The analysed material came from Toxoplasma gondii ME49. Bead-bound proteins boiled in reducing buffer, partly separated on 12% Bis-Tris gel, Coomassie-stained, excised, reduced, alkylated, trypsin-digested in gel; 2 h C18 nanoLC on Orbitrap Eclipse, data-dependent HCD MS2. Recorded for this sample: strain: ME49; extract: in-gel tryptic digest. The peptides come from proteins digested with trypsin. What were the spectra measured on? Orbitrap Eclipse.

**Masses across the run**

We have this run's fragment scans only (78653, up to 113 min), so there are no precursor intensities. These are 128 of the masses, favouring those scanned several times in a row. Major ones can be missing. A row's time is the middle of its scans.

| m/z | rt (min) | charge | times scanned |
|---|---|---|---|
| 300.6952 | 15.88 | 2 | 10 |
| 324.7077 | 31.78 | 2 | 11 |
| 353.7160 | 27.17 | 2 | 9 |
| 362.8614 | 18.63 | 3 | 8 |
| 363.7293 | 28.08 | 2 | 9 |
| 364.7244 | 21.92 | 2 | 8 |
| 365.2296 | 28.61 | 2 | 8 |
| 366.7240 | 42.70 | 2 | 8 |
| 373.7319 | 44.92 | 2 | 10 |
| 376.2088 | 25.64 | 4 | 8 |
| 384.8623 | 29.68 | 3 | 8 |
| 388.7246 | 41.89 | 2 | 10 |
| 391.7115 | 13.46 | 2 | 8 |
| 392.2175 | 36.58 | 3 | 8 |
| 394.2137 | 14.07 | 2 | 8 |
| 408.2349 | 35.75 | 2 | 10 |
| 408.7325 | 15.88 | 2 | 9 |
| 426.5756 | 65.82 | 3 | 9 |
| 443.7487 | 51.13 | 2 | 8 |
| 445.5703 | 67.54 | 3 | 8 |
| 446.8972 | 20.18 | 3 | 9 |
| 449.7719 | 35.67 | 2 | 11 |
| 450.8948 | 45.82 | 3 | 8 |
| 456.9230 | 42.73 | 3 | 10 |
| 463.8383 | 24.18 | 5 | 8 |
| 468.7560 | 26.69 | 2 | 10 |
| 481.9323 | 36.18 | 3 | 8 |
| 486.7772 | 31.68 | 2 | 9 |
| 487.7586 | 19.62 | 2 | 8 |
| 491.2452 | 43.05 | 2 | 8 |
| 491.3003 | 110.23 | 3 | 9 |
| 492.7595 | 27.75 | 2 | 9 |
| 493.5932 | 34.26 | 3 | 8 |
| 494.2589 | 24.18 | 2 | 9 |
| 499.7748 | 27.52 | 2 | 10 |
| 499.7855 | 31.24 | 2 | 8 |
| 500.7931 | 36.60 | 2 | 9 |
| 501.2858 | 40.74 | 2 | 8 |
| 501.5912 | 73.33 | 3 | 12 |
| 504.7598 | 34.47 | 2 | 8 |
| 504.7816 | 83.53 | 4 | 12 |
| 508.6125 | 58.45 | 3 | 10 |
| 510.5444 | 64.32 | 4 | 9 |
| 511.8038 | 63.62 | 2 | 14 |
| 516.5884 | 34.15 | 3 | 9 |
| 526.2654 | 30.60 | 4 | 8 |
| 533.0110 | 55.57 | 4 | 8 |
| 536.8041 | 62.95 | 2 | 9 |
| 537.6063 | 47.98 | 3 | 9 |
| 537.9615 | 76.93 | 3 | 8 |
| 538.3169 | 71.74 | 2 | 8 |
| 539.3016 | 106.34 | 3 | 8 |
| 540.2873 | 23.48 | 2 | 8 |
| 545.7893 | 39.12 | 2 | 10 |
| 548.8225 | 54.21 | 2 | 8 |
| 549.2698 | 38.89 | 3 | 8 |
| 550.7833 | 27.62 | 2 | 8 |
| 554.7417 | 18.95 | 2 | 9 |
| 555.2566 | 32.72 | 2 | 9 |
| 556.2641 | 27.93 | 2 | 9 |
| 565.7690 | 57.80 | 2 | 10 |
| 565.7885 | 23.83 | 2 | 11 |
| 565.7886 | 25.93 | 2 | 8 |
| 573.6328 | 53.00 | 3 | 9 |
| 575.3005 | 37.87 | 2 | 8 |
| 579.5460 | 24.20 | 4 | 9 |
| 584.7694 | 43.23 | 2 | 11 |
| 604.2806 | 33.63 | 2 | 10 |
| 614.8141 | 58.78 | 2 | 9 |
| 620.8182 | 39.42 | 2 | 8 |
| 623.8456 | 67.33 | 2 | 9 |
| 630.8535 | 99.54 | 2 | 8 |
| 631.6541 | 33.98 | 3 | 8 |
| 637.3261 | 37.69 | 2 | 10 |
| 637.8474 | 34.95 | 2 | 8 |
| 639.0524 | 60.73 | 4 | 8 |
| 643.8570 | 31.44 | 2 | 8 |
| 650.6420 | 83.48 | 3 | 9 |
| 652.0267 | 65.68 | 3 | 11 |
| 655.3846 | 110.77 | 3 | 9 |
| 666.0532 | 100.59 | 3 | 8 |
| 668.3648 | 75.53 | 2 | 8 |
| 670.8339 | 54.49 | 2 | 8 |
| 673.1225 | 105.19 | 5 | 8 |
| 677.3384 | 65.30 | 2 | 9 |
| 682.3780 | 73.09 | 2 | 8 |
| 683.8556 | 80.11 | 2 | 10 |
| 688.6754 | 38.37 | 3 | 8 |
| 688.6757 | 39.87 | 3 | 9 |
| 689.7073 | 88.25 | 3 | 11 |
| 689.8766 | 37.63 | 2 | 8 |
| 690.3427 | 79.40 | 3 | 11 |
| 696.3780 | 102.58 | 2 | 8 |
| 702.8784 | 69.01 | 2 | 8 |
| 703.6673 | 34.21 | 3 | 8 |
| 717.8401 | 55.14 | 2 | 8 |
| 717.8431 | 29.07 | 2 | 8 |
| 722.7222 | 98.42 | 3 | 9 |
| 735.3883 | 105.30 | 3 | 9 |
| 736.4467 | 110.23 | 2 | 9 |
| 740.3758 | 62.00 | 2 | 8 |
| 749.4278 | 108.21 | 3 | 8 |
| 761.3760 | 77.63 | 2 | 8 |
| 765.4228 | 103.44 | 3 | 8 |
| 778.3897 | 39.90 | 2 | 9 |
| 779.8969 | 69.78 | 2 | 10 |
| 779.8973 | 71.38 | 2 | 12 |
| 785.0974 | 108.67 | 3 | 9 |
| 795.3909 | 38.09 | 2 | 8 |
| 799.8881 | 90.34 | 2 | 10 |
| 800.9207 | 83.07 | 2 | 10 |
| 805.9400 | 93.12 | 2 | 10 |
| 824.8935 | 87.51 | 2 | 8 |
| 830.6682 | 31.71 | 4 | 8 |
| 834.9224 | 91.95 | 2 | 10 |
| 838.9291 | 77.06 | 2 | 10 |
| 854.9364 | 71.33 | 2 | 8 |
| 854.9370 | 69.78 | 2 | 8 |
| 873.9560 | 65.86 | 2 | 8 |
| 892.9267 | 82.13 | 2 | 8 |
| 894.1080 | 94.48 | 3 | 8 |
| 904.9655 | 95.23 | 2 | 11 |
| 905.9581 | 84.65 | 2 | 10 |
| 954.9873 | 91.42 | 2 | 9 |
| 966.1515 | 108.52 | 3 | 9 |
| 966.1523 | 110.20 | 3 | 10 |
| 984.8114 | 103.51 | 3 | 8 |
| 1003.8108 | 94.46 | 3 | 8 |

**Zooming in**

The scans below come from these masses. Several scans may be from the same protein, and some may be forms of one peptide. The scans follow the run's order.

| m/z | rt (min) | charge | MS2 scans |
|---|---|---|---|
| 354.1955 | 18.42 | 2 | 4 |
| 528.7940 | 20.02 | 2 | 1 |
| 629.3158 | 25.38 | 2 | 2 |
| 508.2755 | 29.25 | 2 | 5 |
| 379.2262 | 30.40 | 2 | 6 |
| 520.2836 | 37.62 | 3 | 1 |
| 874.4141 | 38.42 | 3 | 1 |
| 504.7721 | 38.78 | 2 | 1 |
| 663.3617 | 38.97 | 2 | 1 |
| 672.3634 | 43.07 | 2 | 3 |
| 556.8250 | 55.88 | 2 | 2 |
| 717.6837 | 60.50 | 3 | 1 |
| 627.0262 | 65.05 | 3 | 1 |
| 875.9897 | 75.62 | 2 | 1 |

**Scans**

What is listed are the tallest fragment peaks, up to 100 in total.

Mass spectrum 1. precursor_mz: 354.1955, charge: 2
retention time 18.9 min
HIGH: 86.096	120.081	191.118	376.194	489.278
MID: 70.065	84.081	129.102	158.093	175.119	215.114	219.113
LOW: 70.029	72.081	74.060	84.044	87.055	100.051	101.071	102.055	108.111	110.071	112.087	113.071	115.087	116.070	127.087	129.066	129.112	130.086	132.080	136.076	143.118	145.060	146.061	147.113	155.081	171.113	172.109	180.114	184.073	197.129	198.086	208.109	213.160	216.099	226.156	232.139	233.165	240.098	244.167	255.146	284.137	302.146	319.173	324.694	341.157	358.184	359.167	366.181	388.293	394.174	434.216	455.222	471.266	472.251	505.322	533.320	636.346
Interpreted peaks:
ion	m/z
y1 +R	175.119
y2 +G	232.139
y3 +S	319.173
y4 +G	376.194
y5 +L	489.278
y6 +F	636.346
b2 +AF	219.113
y1-NH3	158.093
y2-NH3	215.114
y3-NH3	302.146
y4-H2O	358.184
y4-NH3	359.167
y5-H2O	471.266
y5-NH3	472.251
a2	191.118
internal LG-CO	143.118
internal GS	145.060
internal LG	171.113
imm(L/I)	86.096
imm(R-NH3)	112.087
imm(F)	120.081
imm(R)	129.112
Sequence: AFLGSGR
Confidence: near certain

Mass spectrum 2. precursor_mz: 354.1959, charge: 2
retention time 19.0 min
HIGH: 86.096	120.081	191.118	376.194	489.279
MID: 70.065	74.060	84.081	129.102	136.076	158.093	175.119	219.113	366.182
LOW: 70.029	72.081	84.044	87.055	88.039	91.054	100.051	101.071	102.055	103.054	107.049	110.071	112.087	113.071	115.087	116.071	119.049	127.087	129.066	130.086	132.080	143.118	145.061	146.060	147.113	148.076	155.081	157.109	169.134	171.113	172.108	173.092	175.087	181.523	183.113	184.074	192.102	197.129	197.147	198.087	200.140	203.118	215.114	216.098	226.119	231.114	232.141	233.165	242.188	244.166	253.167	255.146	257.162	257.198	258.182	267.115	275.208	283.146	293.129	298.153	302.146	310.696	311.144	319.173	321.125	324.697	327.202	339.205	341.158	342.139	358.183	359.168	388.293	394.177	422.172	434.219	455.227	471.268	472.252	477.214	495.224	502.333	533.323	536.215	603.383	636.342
Same precursor as scan 1 and at about the same time. Shared peaks include scan 1's b2, y1, y2, y3, y4, y5 and y6.
Interpreted peaks:
ion	m/z
y1 +R	175.119
y2 +G	232.141
y3 +S	319.173
y4 +G	376.194
y5 +L	489.279
y6 +F	636.342
b2 +AF	219.113
y1-H2O	157.109
y1-NH3	158.093
y2-NH3	215.114
y3-NH3	302.146
y4-H2O	358.183
y4-NH3	359.168
y5-H2O	471.268
y5-NH3	472.252
a2	191.118
internal LG-CO	143.118
internal GS	145.061
internal LG	171.113
imm(L/I)	86.096
imm(R-NH3)	112.087
imm(F)	120.081
Sequence: AFLGSGR
Confidence: near certain

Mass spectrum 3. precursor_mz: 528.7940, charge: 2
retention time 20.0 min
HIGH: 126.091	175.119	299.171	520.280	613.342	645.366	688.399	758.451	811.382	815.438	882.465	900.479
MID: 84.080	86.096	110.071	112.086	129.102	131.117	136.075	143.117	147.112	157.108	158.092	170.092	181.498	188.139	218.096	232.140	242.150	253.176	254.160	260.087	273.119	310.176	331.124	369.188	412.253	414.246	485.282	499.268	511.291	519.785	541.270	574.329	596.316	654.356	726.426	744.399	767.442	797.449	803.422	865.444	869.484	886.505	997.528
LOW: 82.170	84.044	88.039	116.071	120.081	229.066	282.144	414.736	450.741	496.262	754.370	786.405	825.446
Interpreted peaks:
ion	m/z
y1 +R	175.119
y6	688.399
y7 +D	803.422
y8 +P	900.479
y8(2+)	450.741
b2 +RP	254.160
b3 +D	369.188
b5 +TA	541.270
b6 +L	654.356
b7 +I	767.442
b8 +D	882.465
y1-H2O	157.108
y1-NH3	158.092
y2-NH3	273.119
y7-NH3	786.405
b8-NH3	865.444
precursor-H2O(2+)	519.785
precursor-NH3(2+)	520.280
imm(L/I)	86.096
imm(D)	88.039
imm(R-NH3)	112.086
Sequence: RPDTALIDR
Confidence: near certain

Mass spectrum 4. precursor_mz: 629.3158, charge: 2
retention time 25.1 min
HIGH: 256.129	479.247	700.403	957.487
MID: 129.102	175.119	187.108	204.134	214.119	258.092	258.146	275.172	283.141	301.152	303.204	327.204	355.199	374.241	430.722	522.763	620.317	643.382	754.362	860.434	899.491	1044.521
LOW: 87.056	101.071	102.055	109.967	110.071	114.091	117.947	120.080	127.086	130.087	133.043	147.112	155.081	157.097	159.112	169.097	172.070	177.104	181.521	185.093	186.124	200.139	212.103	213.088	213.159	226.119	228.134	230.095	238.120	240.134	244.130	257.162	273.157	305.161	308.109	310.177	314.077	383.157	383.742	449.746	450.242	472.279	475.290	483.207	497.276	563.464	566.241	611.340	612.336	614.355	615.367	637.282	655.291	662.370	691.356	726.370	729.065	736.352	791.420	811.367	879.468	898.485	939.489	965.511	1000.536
Interpreted peaks:
ion	m/z
y1 +K	147.112
y2 +G	204.134
y3 +V	303.204
y4 +A	374.241
y5 +T	475.290
y7 +PA	643.382
y8 +G	700.403
y9 +C(+57.02)	860.434
y9(2+)	430.722
y10 +P	957.487
y10(2+)	479.247
y11 +S	1044.521
y11(2+)	522.763
b3 +GGV	214.119
b4 +S	301.152
y1-H2O	129.102
y1-NH3	130.087
y2-NH3	187.108
b4-H2O	283.141
a2	87.056
a3	186.124
a4	273.157
precursor-H2O(2+)	620.317
internal GP-CO	127.086
internal GP	155.081
internal GV	157.097
internal PA	169.097
internal SP	185.093
internal GPA	226.119
internal AVG	228.134
internal PC(+57.02)-CO	230.095
internal GVS	244.130
internal PC(+57.02)	258.092
internal PC(+57.02)GPA	483.207
internal PATAVG	497.276
imm(C(cam))	133.043
Sequence: GGVSPC(+57.02)GPATAVGK
Confidence: near certain

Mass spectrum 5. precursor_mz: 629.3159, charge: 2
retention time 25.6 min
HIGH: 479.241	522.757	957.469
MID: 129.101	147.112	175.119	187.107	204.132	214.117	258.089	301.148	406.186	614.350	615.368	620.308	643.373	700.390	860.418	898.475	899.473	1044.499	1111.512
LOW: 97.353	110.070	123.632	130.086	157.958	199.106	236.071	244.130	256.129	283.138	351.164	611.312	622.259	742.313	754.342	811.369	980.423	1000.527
Same precursor as scan 4 and at about the same time. Recurring here: that scan's y2, y7, y8, y9, y10, y10(2+), y11 and y11(2+).
Interpreted peaks:
ion	m/z
y1 +K	147.112
y2 +G	204.132
y7	643.373
y8 +G	700.390
y9 +C(+57.02)	860.418
y10 +P	957.469
y10(2+)	479.241
y11 +S	1044.499
y11(2+)	522.757
b3 +GGV	214.117
b4 +S	301.148
b13	1111.512
y1-H2O	129.101
y1-NH3	130.086
y2-NH3	187.107
b4-H2O	283.138
precursor-H2O(2+)	620.308
internal PC(+57.02)	258.089
Sequence: GGVSPC(+57.02)GPATAVGK
Confidence: near certain

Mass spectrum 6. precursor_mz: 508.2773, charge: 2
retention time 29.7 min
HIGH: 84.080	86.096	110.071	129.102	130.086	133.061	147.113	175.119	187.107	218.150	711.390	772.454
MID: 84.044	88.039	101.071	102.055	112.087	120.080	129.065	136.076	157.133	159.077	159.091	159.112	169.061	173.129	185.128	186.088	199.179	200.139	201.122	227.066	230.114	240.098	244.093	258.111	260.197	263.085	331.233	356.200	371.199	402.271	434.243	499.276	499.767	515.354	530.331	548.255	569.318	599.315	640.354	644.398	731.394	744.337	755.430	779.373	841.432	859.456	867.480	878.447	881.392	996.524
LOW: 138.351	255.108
Interpreted peaks:
ion	m/z
y1 +K	147.113
y2 +I	260.197
y3 +A	331.233
y4 +A	402.271
y5 +I	515.354
y6 +E	644.398
y7 +Q	772.454
b2 +DQ	244.093
y1-H2O	129.102
y1-NH3	130.086
y7-NH3	755.430
b2-NH3	227.066
a1	88.039
imm(E-H2O)	84.044
imm(K-NH3)	84.080
imm(L/I)	86.096
imm(Q)	101.071
imm(E)	102.055
Sequence: DQQEIAAIK
Confidence: near certain
Probable second peptide in the scan: LAGQSAEGVAAHAVSR, charge 3, m/z 508.60; its peaks: y1 175.119, b2 185.128, y5 569.318, y6 640.354, y7 711.390, y9 867.480, y10 996.524

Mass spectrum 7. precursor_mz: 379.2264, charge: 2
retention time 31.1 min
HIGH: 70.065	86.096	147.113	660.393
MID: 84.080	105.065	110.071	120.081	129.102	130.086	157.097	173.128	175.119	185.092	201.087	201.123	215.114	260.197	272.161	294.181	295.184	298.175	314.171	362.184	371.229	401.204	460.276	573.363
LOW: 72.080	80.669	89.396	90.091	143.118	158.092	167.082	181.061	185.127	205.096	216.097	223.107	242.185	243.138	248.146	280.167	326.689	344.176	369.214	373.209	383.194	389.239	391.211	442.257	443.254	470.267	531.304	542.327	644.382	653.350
Interpreted peaks:
ion	m/z
y1 +K	147.113
y2 +L	260.197
y3 +E	389.239
y4 +A	460.276
y5 +L	573.363
y6 +S	660.393
b2 +PS	185.092
b3 +L	298.175
b4 +A	369.214
y1-H2O	129.102
y1-NH3	130.086
y2-H2O	242.185
y3-H2O	371.229
y4-NH3	443.254
b2-H2O	167.082
b3-H2O	280.167
a2	157.097
internal SL-CO	173.128
internal LA	185.127
internal AE	201.087
internal SL	201.123
internal SLA	272.161
internal LAE	314.171
internal SLAE	401.204
imm(P)	70.065
imm(K-NH3)	84.080
imm(L/I)	86.096
Sequence: PSLAELK
Confidence: very likely

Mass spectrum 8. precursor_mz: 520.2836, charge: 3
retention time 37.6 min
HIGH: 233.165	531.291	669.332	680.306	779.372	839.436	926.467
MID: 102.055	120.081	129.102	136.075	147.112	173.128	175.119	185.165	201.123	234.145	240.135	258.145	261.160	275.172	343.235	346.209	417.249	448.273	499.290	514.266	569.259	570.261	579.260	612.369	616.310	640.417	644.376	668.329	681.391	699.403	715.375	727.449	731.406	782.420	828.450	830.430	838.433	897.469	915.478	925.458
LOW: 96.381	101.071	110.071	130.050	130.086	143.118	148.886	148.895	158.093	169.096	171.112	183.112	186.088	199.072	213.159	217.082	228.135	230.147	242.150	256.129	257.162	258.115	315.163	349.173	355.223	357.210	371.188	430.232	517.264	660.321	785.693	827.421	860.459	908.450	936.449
Interpreted peaks:
ion	m/z
y1 +K	147.112
y2 +Q	275.172
y3 +A	346.209
y4 +A	417.249
y5 +N	531.291
y6 +L	644.376
y7 +S	731.406
y8 +E	860.459
b4	499.290
b5 +L	612.369
b6 +S	699.403
b7 +E	828.450
b8 +S	915.478
y1-H2O	129.102
y1-NH3	130.086
y2-H2O	257.162
y2-NH3	258.145
y5-NH3	514.266
b6-H2O	681.391
b8-H2O	897.469
imm(Q)	101.071
imm(E)	102.055
Sequence: KLQELSESLNAAQK
Confidence: very likely

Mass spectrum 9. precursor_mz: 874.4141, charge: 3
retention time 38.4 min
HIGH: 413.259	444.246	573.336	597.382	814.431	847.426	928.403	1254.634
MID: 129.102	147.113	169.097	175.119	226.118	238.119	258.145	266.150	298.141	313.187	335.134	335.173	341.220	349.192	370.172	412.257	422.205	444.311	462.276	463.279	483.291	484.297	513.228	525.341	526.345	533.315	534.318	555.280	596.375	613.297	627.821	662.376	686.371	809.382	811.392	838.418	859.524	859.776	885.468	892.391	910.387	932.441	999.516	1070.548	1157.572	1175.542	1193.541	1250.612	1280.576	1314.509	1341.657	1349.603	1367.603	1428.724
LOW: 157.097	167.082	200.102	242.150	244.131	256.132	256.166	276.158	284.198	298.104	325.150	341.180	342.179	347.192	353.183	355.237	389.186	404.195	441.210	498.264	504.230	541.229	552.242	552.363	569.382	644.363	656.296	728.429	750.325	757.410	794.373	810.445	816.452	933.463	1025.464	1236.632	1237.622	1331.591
Interpreted peaks:
ion	m/z
y1 +K	147.113
y2 +E	276.158
y3 +A	347.192
y4 +P	444.246
y6 +LE	686.371
y7 +A	757.410
y8 +G	814.431
y9 +A	885.468
y10 +N	999.516
y11 +A	1070.548
y12 +S	1157.572
y13 +P	1254.634
y13(2+)	627.821
y14 +S	1341.657
y18(2+)	847.426
b6	656.296
b10	928.403
b11 +P	1025.464
b11(2+)	513.228
b13 +PA	1193.541
b14 +S	1280.576
b15 +S	1367.603
y1-H2O	129.102
y2-H2O	258.145
y5-H2O	555.280
y6-NH3(2+)	335.173
y13-H2O	1236.632
y13-NH3	1237.622
y18-H2O(2+)	838.418
b3-H2O	298.104
b5-H2O	541.229
b10-H2O	910.387
b11-H2O(2+)	504.230
b13-H2O	1175.542
b15-H2O	1349.603
internal AP	169.097
internal AGA	200.102
internal GAP	226.118
internal PAS-H2O	238.119
internal GAL	242.150
internal DK	244.131
internal PAS	256.132
internal APP	266.150
internal EPA	298.141
internal AGAL	313.187
internal DKP	341.180
internal PPAS	353.183
internal PSAN	370.172
internal PSANA	441.210
Sequence: EGEDKPGSGAPPASSPSANAGALEPAEK
Confidence: near certain

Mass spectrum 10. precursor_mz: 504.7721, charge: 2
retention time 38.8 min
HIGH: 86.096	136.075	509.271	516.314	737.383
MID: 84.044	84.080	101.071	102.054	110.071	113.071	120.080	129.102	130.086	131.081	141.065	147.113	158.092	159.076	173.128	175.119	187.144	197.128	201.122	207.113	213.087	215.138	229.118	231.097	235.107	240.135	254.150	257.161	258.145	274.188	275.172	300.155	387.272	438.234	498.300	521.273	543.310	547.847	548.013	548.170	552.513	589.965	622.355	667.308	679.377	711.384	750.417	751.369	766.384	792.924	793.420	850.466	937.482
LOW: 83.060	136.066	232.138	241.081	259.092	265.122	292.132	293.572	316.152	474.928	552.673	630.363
Interpreted peaks:
ion	m/z
y1 +K	147.113
y2 +Q	275.172
y3 +Y	438.234
y4 +A	509.271
y5 +L	622.355
y6 +D	737.383
y7 +L	850.466
b2 +AS	159.076
y1-H2O	129.102
y1-NH3	130.086
y2-H2O	257.161
y2-NH3	258.145
b2-H2O	141.065
b3-H2O	254.150
a2	131.081
internal SL-CO	173.128
internal SL	201.122
internal AY-CO	207.113
internal LD	229.118
internal AY	235.107
internal YQ	292.132
internal DLA	300.155
internal SLD	316.152
imm(Q-NH3)	84.044
imm(K-NH3)	84.080
imm(L/I)	86.096
imm(Q)	101.071
imm(Y)	136.075
Sequence: ASLDLAYQK
Confidence: near certain

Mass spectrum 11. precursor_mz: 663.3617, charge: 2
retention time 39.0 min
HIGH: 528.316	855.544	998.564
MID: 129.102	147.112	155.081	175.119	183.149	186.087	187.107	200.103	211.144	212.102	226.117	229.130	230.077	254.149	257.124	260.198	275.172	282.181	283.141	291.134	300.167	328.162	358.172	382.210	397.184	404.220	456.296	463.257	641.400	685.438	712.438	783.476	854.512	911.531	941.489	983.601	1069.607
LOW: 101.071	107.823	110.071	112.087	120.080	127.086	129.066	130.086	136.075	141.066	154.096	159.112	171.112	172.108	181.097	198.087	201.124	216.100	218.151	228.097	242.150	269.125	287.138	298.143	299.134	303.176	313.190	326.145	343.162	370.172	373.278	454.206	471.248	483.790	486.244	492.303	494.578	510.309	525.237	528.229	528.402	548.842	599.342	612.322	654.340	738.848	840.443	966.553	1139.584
Interpreted peaks:
ion	m/z
y1 +K	147.112
y2 +A	218.151
y3 +G	275.172
y6 +PGV	528.316
y7 +L	641.400
y8 +A	712.438
y9 +A	783.476
y10 +A	854.512
y11 +G	911.531
y12 +S	998.564
y13 +A	1069.607
y15(2+) +GA	599.342
b2 +GA	129.066
b3 +G	186.087
b4 +A	257.124
b5 +A	328.162
y1-H2O	129.102
y1-NH3	130.086
y2-NH3	201.124
b6-H2O	397.184
b7-H2O	454.206
b8-H2O	525.237
a2	101.071
a4	229.130
a5	300.167
internal PG-CO	127.086
internal PG	155.081
internal LP-CO	183.149
internal ASG-H2O	198.087
internal AGA	200.103
internal LP	211.144
internal ASG	216.100
internal PGV	254.149
internal ALP	282.181
internal GAAS	287.138
internal PGVGA	382.210
Sequence: GAGAASGAAALPGVGAK
Confidence: near certain

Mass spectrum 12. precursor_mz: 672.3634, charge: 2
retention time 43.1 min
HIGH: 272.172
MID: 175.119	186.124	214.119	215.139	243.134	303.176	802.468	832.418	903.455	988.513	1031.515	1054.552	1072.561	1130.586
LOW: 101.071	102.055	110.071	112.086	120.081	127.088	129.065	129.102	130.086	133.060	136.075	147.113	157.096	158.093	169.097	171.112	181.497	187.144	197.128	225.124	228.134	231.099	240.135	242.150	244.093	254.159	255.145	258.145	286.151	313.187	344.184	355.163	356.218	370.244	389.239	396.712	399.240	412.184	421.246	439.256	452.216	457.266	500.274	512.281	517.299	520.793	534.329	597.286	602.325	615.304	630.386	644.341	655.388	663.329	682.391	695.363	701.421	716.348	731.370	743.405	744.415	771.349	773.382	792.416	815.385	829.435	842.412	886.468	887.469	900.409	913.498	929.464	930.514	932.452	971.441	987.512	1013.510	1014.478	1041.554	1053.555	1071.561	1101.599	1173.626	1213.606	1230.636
Interpreted peaks:
ion	m/z
y1 +K	147.113
y3 +LE	389.239
y4 +Q	517.299
y5 +L	630.386
y6 +A	701.421
y7 +T	802.468
y8 +Q	930.514
y10 +DQ	1173.626
y11 +G	1230.636
b2 +IG	171.112
y1-H2O	129.102
y1-NH3	130.086
y4-NH3	500.274
y8-NH3	913.498
y9-NH3	1041.554
y9-H2O(2+)	520.793
y11-NH3	1213.606
a3	258.145
imm(Q)	101.071
imm(E)	102.055
Sequence: IGDQQTALQLEK
Confidence: very likely
Probable second peptide in the scan: ELLTLEEKDPR, charge 2, m/z 671.87; its peaks: y1 175.119, b2 243.134, y2 272.172, b3 356.218, b4 457.266, y5 644.341, y6 773.382, y7 886.468, y8 987.512, b9 1071.561

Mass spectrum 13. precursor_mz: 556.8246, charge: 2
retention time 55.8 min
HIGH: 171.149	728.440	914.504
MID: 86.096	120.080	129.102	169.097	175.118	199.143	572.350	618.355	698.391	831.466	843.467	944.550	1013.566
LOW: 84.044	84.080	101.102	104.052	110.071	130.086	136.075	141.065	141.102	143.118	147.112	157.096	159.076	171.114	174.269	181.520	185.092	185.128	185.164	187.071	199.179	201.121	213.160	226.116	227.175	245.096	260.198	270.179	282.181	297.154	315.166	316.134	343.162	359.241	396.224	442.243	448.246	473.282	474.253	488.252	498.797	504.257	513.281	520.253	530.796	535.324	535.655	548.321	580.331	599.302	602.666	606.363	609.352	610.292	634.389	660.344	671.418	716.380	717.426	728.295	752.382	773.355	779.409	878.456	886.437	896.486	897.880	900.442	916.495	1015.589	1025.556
Interpreted peaks:
ion	m/z
y1 +R	175.118
y3 +AL	359.241
y4 +N	473.282
y5 +V	572.350
y6 +V	671.418
y7 +G	728.440
y8 +D	843.467
y9 +A	914.504
y10 +V	1013.566
b2 +VV	199.143
b3 +A	270.179
y9-H2O	896.486
a2	171.149
internal GV-CO	129.102
internal VA-CO	143.118
internal GV	157.096
internal AD-CO	159.076
internal VA	171.114
internal AL	185.128
internal AD	187.071
internal VADG	343.162
imm(L/I)	86.096
Sequence: VVADGVVNALR
Confidence: near certain

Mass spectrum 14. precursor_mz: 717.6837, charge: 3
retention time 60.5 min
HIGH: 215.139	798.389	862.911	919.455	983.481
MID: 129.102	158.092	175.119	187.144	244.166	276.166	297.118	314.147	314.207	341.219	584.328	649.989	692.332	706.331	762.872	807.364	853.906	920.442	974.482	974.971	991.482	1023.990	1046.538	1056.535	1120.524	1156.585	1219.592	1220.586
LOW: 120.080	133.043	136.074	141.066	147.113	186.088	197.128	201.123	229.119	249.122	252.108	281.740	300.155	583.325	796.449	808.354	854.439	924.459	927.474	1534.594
Interpreted peaks:
ion	m/z
y1 +R	175.119
y2 +T	276.166
y12(2+)	706.331
y13(2+) +L	762.872
y14(2+) +A	798.389
y15(2+) +E	862.911
y16(2+) +I	919.455
y17(2+) +Q	983.481
b2 +NA	186.088
b3 +Q	314.147
y15-H2O(2+)	853.906
y17-H2O(2+)	974.482
y17-NH3(2+)	974.971
b3-NH3	297.118
a2	158.092
internal LS	201.123
imm(F)	120.080
Sequence: NAQIEALSSEREEFAAETR
Confidence: very likely

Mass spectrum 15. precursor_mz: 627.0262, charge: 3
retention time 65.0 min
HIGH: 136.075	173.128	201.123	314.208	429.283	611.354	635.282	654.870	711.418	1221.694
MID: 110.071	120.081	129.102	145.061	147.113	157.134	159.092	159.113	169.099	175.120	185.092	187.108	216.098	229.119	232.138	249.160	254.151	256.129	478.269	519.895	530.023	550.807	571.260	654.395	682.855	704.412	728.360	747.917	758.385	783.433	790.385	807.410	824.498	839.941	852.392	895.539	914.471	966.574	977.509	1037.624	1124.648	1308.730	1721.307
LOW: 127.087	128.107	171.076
Interpreted peaks:
ion	m/z
y1 +K	147.113
y4 +PGK	429.283
y7 +PGA	654.395
y8 +G	711.418
y9 +L	824.498
y10 +A	895.539
y11 +A	966.574
y12 +A	1037.624
y13 +S	1124.648
y14 +P	1221.694
y14(2+)	611.354
y15 +S	1308.730
y15(2+)	654.870
y16(2+) +V	704.412
y17(2+) +S	747.917
y18(2+) +A	783.433
b2 +SL	201.123
b3 +L	314.208
y1-H2O	129.102
a2	173.128
internal SV-CO	159.113
internal AP	169.099
internal SP	185.092
internal SV	187.108
internal PSA	256.129
Sequence: SLLASVSPSAAALGPGAPGKK
Confidence: near certain

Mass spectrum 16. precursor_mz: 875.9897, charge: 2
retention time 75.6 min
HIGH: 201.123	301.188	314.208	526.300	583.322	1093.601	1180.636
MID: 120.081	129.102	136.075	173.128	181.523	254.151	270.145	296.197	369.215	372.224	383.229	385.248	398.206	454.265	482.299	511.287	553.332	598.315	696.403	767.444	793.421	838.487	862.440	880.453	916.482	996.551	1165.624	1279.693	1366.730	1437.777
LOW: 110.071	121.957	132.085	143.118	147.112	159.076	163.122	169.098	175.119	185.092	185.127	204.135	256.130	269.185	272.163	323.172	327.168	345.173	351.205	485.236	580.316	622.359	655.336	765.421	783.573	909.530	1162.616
Relative to scan 15, this peptide measures about 128.09 Da lighter. Shared peaks include that scan's b2, b3 and y1. Shifted by that mass: that scan's y4 to 301.188 (y3 here), y7 to 526.300 (y6 here), y8 to 583.322 (y7 here), y9 to 696.403 (y8 here), y10 to 767.444 (y9 here).
Interpreted peaks:
ion	m/z
y1 +K	147.112
y2 +G	204.135
y3 +P	301.188
y4 +A	372.224
y6 +PG	526.300
y7 +G	583.322
y8 +L	696.403
y9 +A	767.444
y10 +A	838.487
y12 +SA	996.551
y13 +P	1093.601
y14 +S	1180.636
y15 +V	1279.693
y16 +S	1366.730
y17 +A	1437.777
b2 +SL	201.123
b3 +L	314.208
b4 +A	385.248
y1-H2O	129.102
y14-H2O	1162.616
b3-H2O	296.197
b5-H2O	454.265
b6-H2O	553.332
a2	173.128
internal AS	159.076
internal AP	169.098
internal SP	185.092
internal LAS-H2O	254.151
internal PSA	256.130
internal LAS	272.163
internal PGAP	323.172
internal PSAA	327.168
internal PSAAA	398.206
internal PSAAAL	511.287
Sequence: SLLASVSPSAAALGPGAPGK
Confidence: near certain

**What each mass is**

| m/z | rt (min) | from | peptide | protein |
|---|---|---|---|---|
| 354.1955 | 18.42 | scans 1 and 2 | AFLGSGR | AP2X1 |
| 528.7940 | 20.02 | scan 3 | RPDTALIDR | AP2X1 |
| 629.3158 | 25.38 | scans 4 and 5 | GGVSPC(+57.02)GPATAVGK | AP2X1 |
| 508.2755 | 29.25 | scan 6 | DQQEIAAIK | Uncharacterized protein (S8GG84) |
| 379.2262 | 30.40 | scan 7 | PSLAELK | - |
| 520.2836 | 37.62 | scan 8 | KLQELSESLNAAQK | Uncharacterized protein (S8GG84) |
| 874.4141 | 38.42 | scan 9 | EGEDKPGSGAPPASSPSANAGALEPAEK | AP2X1 |
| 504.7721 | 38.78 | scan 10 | ASLDLAYQK | Uncharacterized protein (S8GG84) |
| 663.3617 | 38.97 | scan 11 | GAGAASGAAALPGVGAK | AP2X1 |
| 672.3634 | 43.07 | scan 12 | IGDQQTALQLEK | Uncharacterized protein (S8GG84) |
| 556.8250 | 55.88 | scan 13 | VVADGVVNALR | Uncharacterized protein (S8GG84) |
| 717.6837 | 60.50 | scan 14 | NAQIEALSSEREEFAAETR | Uncharacterized protein (S8GG84) |
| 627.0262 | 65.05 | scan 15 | SLLASVSPSAAALGPGAPGKK | AP2X1 |
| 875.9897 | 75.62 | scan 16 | SLLASVSPSAAALGPGAPGK | AP2X1 |

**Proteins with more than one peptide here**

- Scans 1, 2, 3, 4, 5, 9, 11, 15 and 16: 7 peptides of AP2 domain transcription factor AP2X-1 (AP2X1, S8G6D4). These scans cover residues 241-249, 275-302, 391-421, 436-456 and 541-547 of its 1292 residues.
- Scans 6, 8, 10, 12, 13 and 14: 6 peptides of Uncharacterized protein (TGME49_239300, S8GG84). These scans cover residues 390-403, 494-502, 576-586, 650-661, 755-773 and 1014-1022 of its 1232 residues.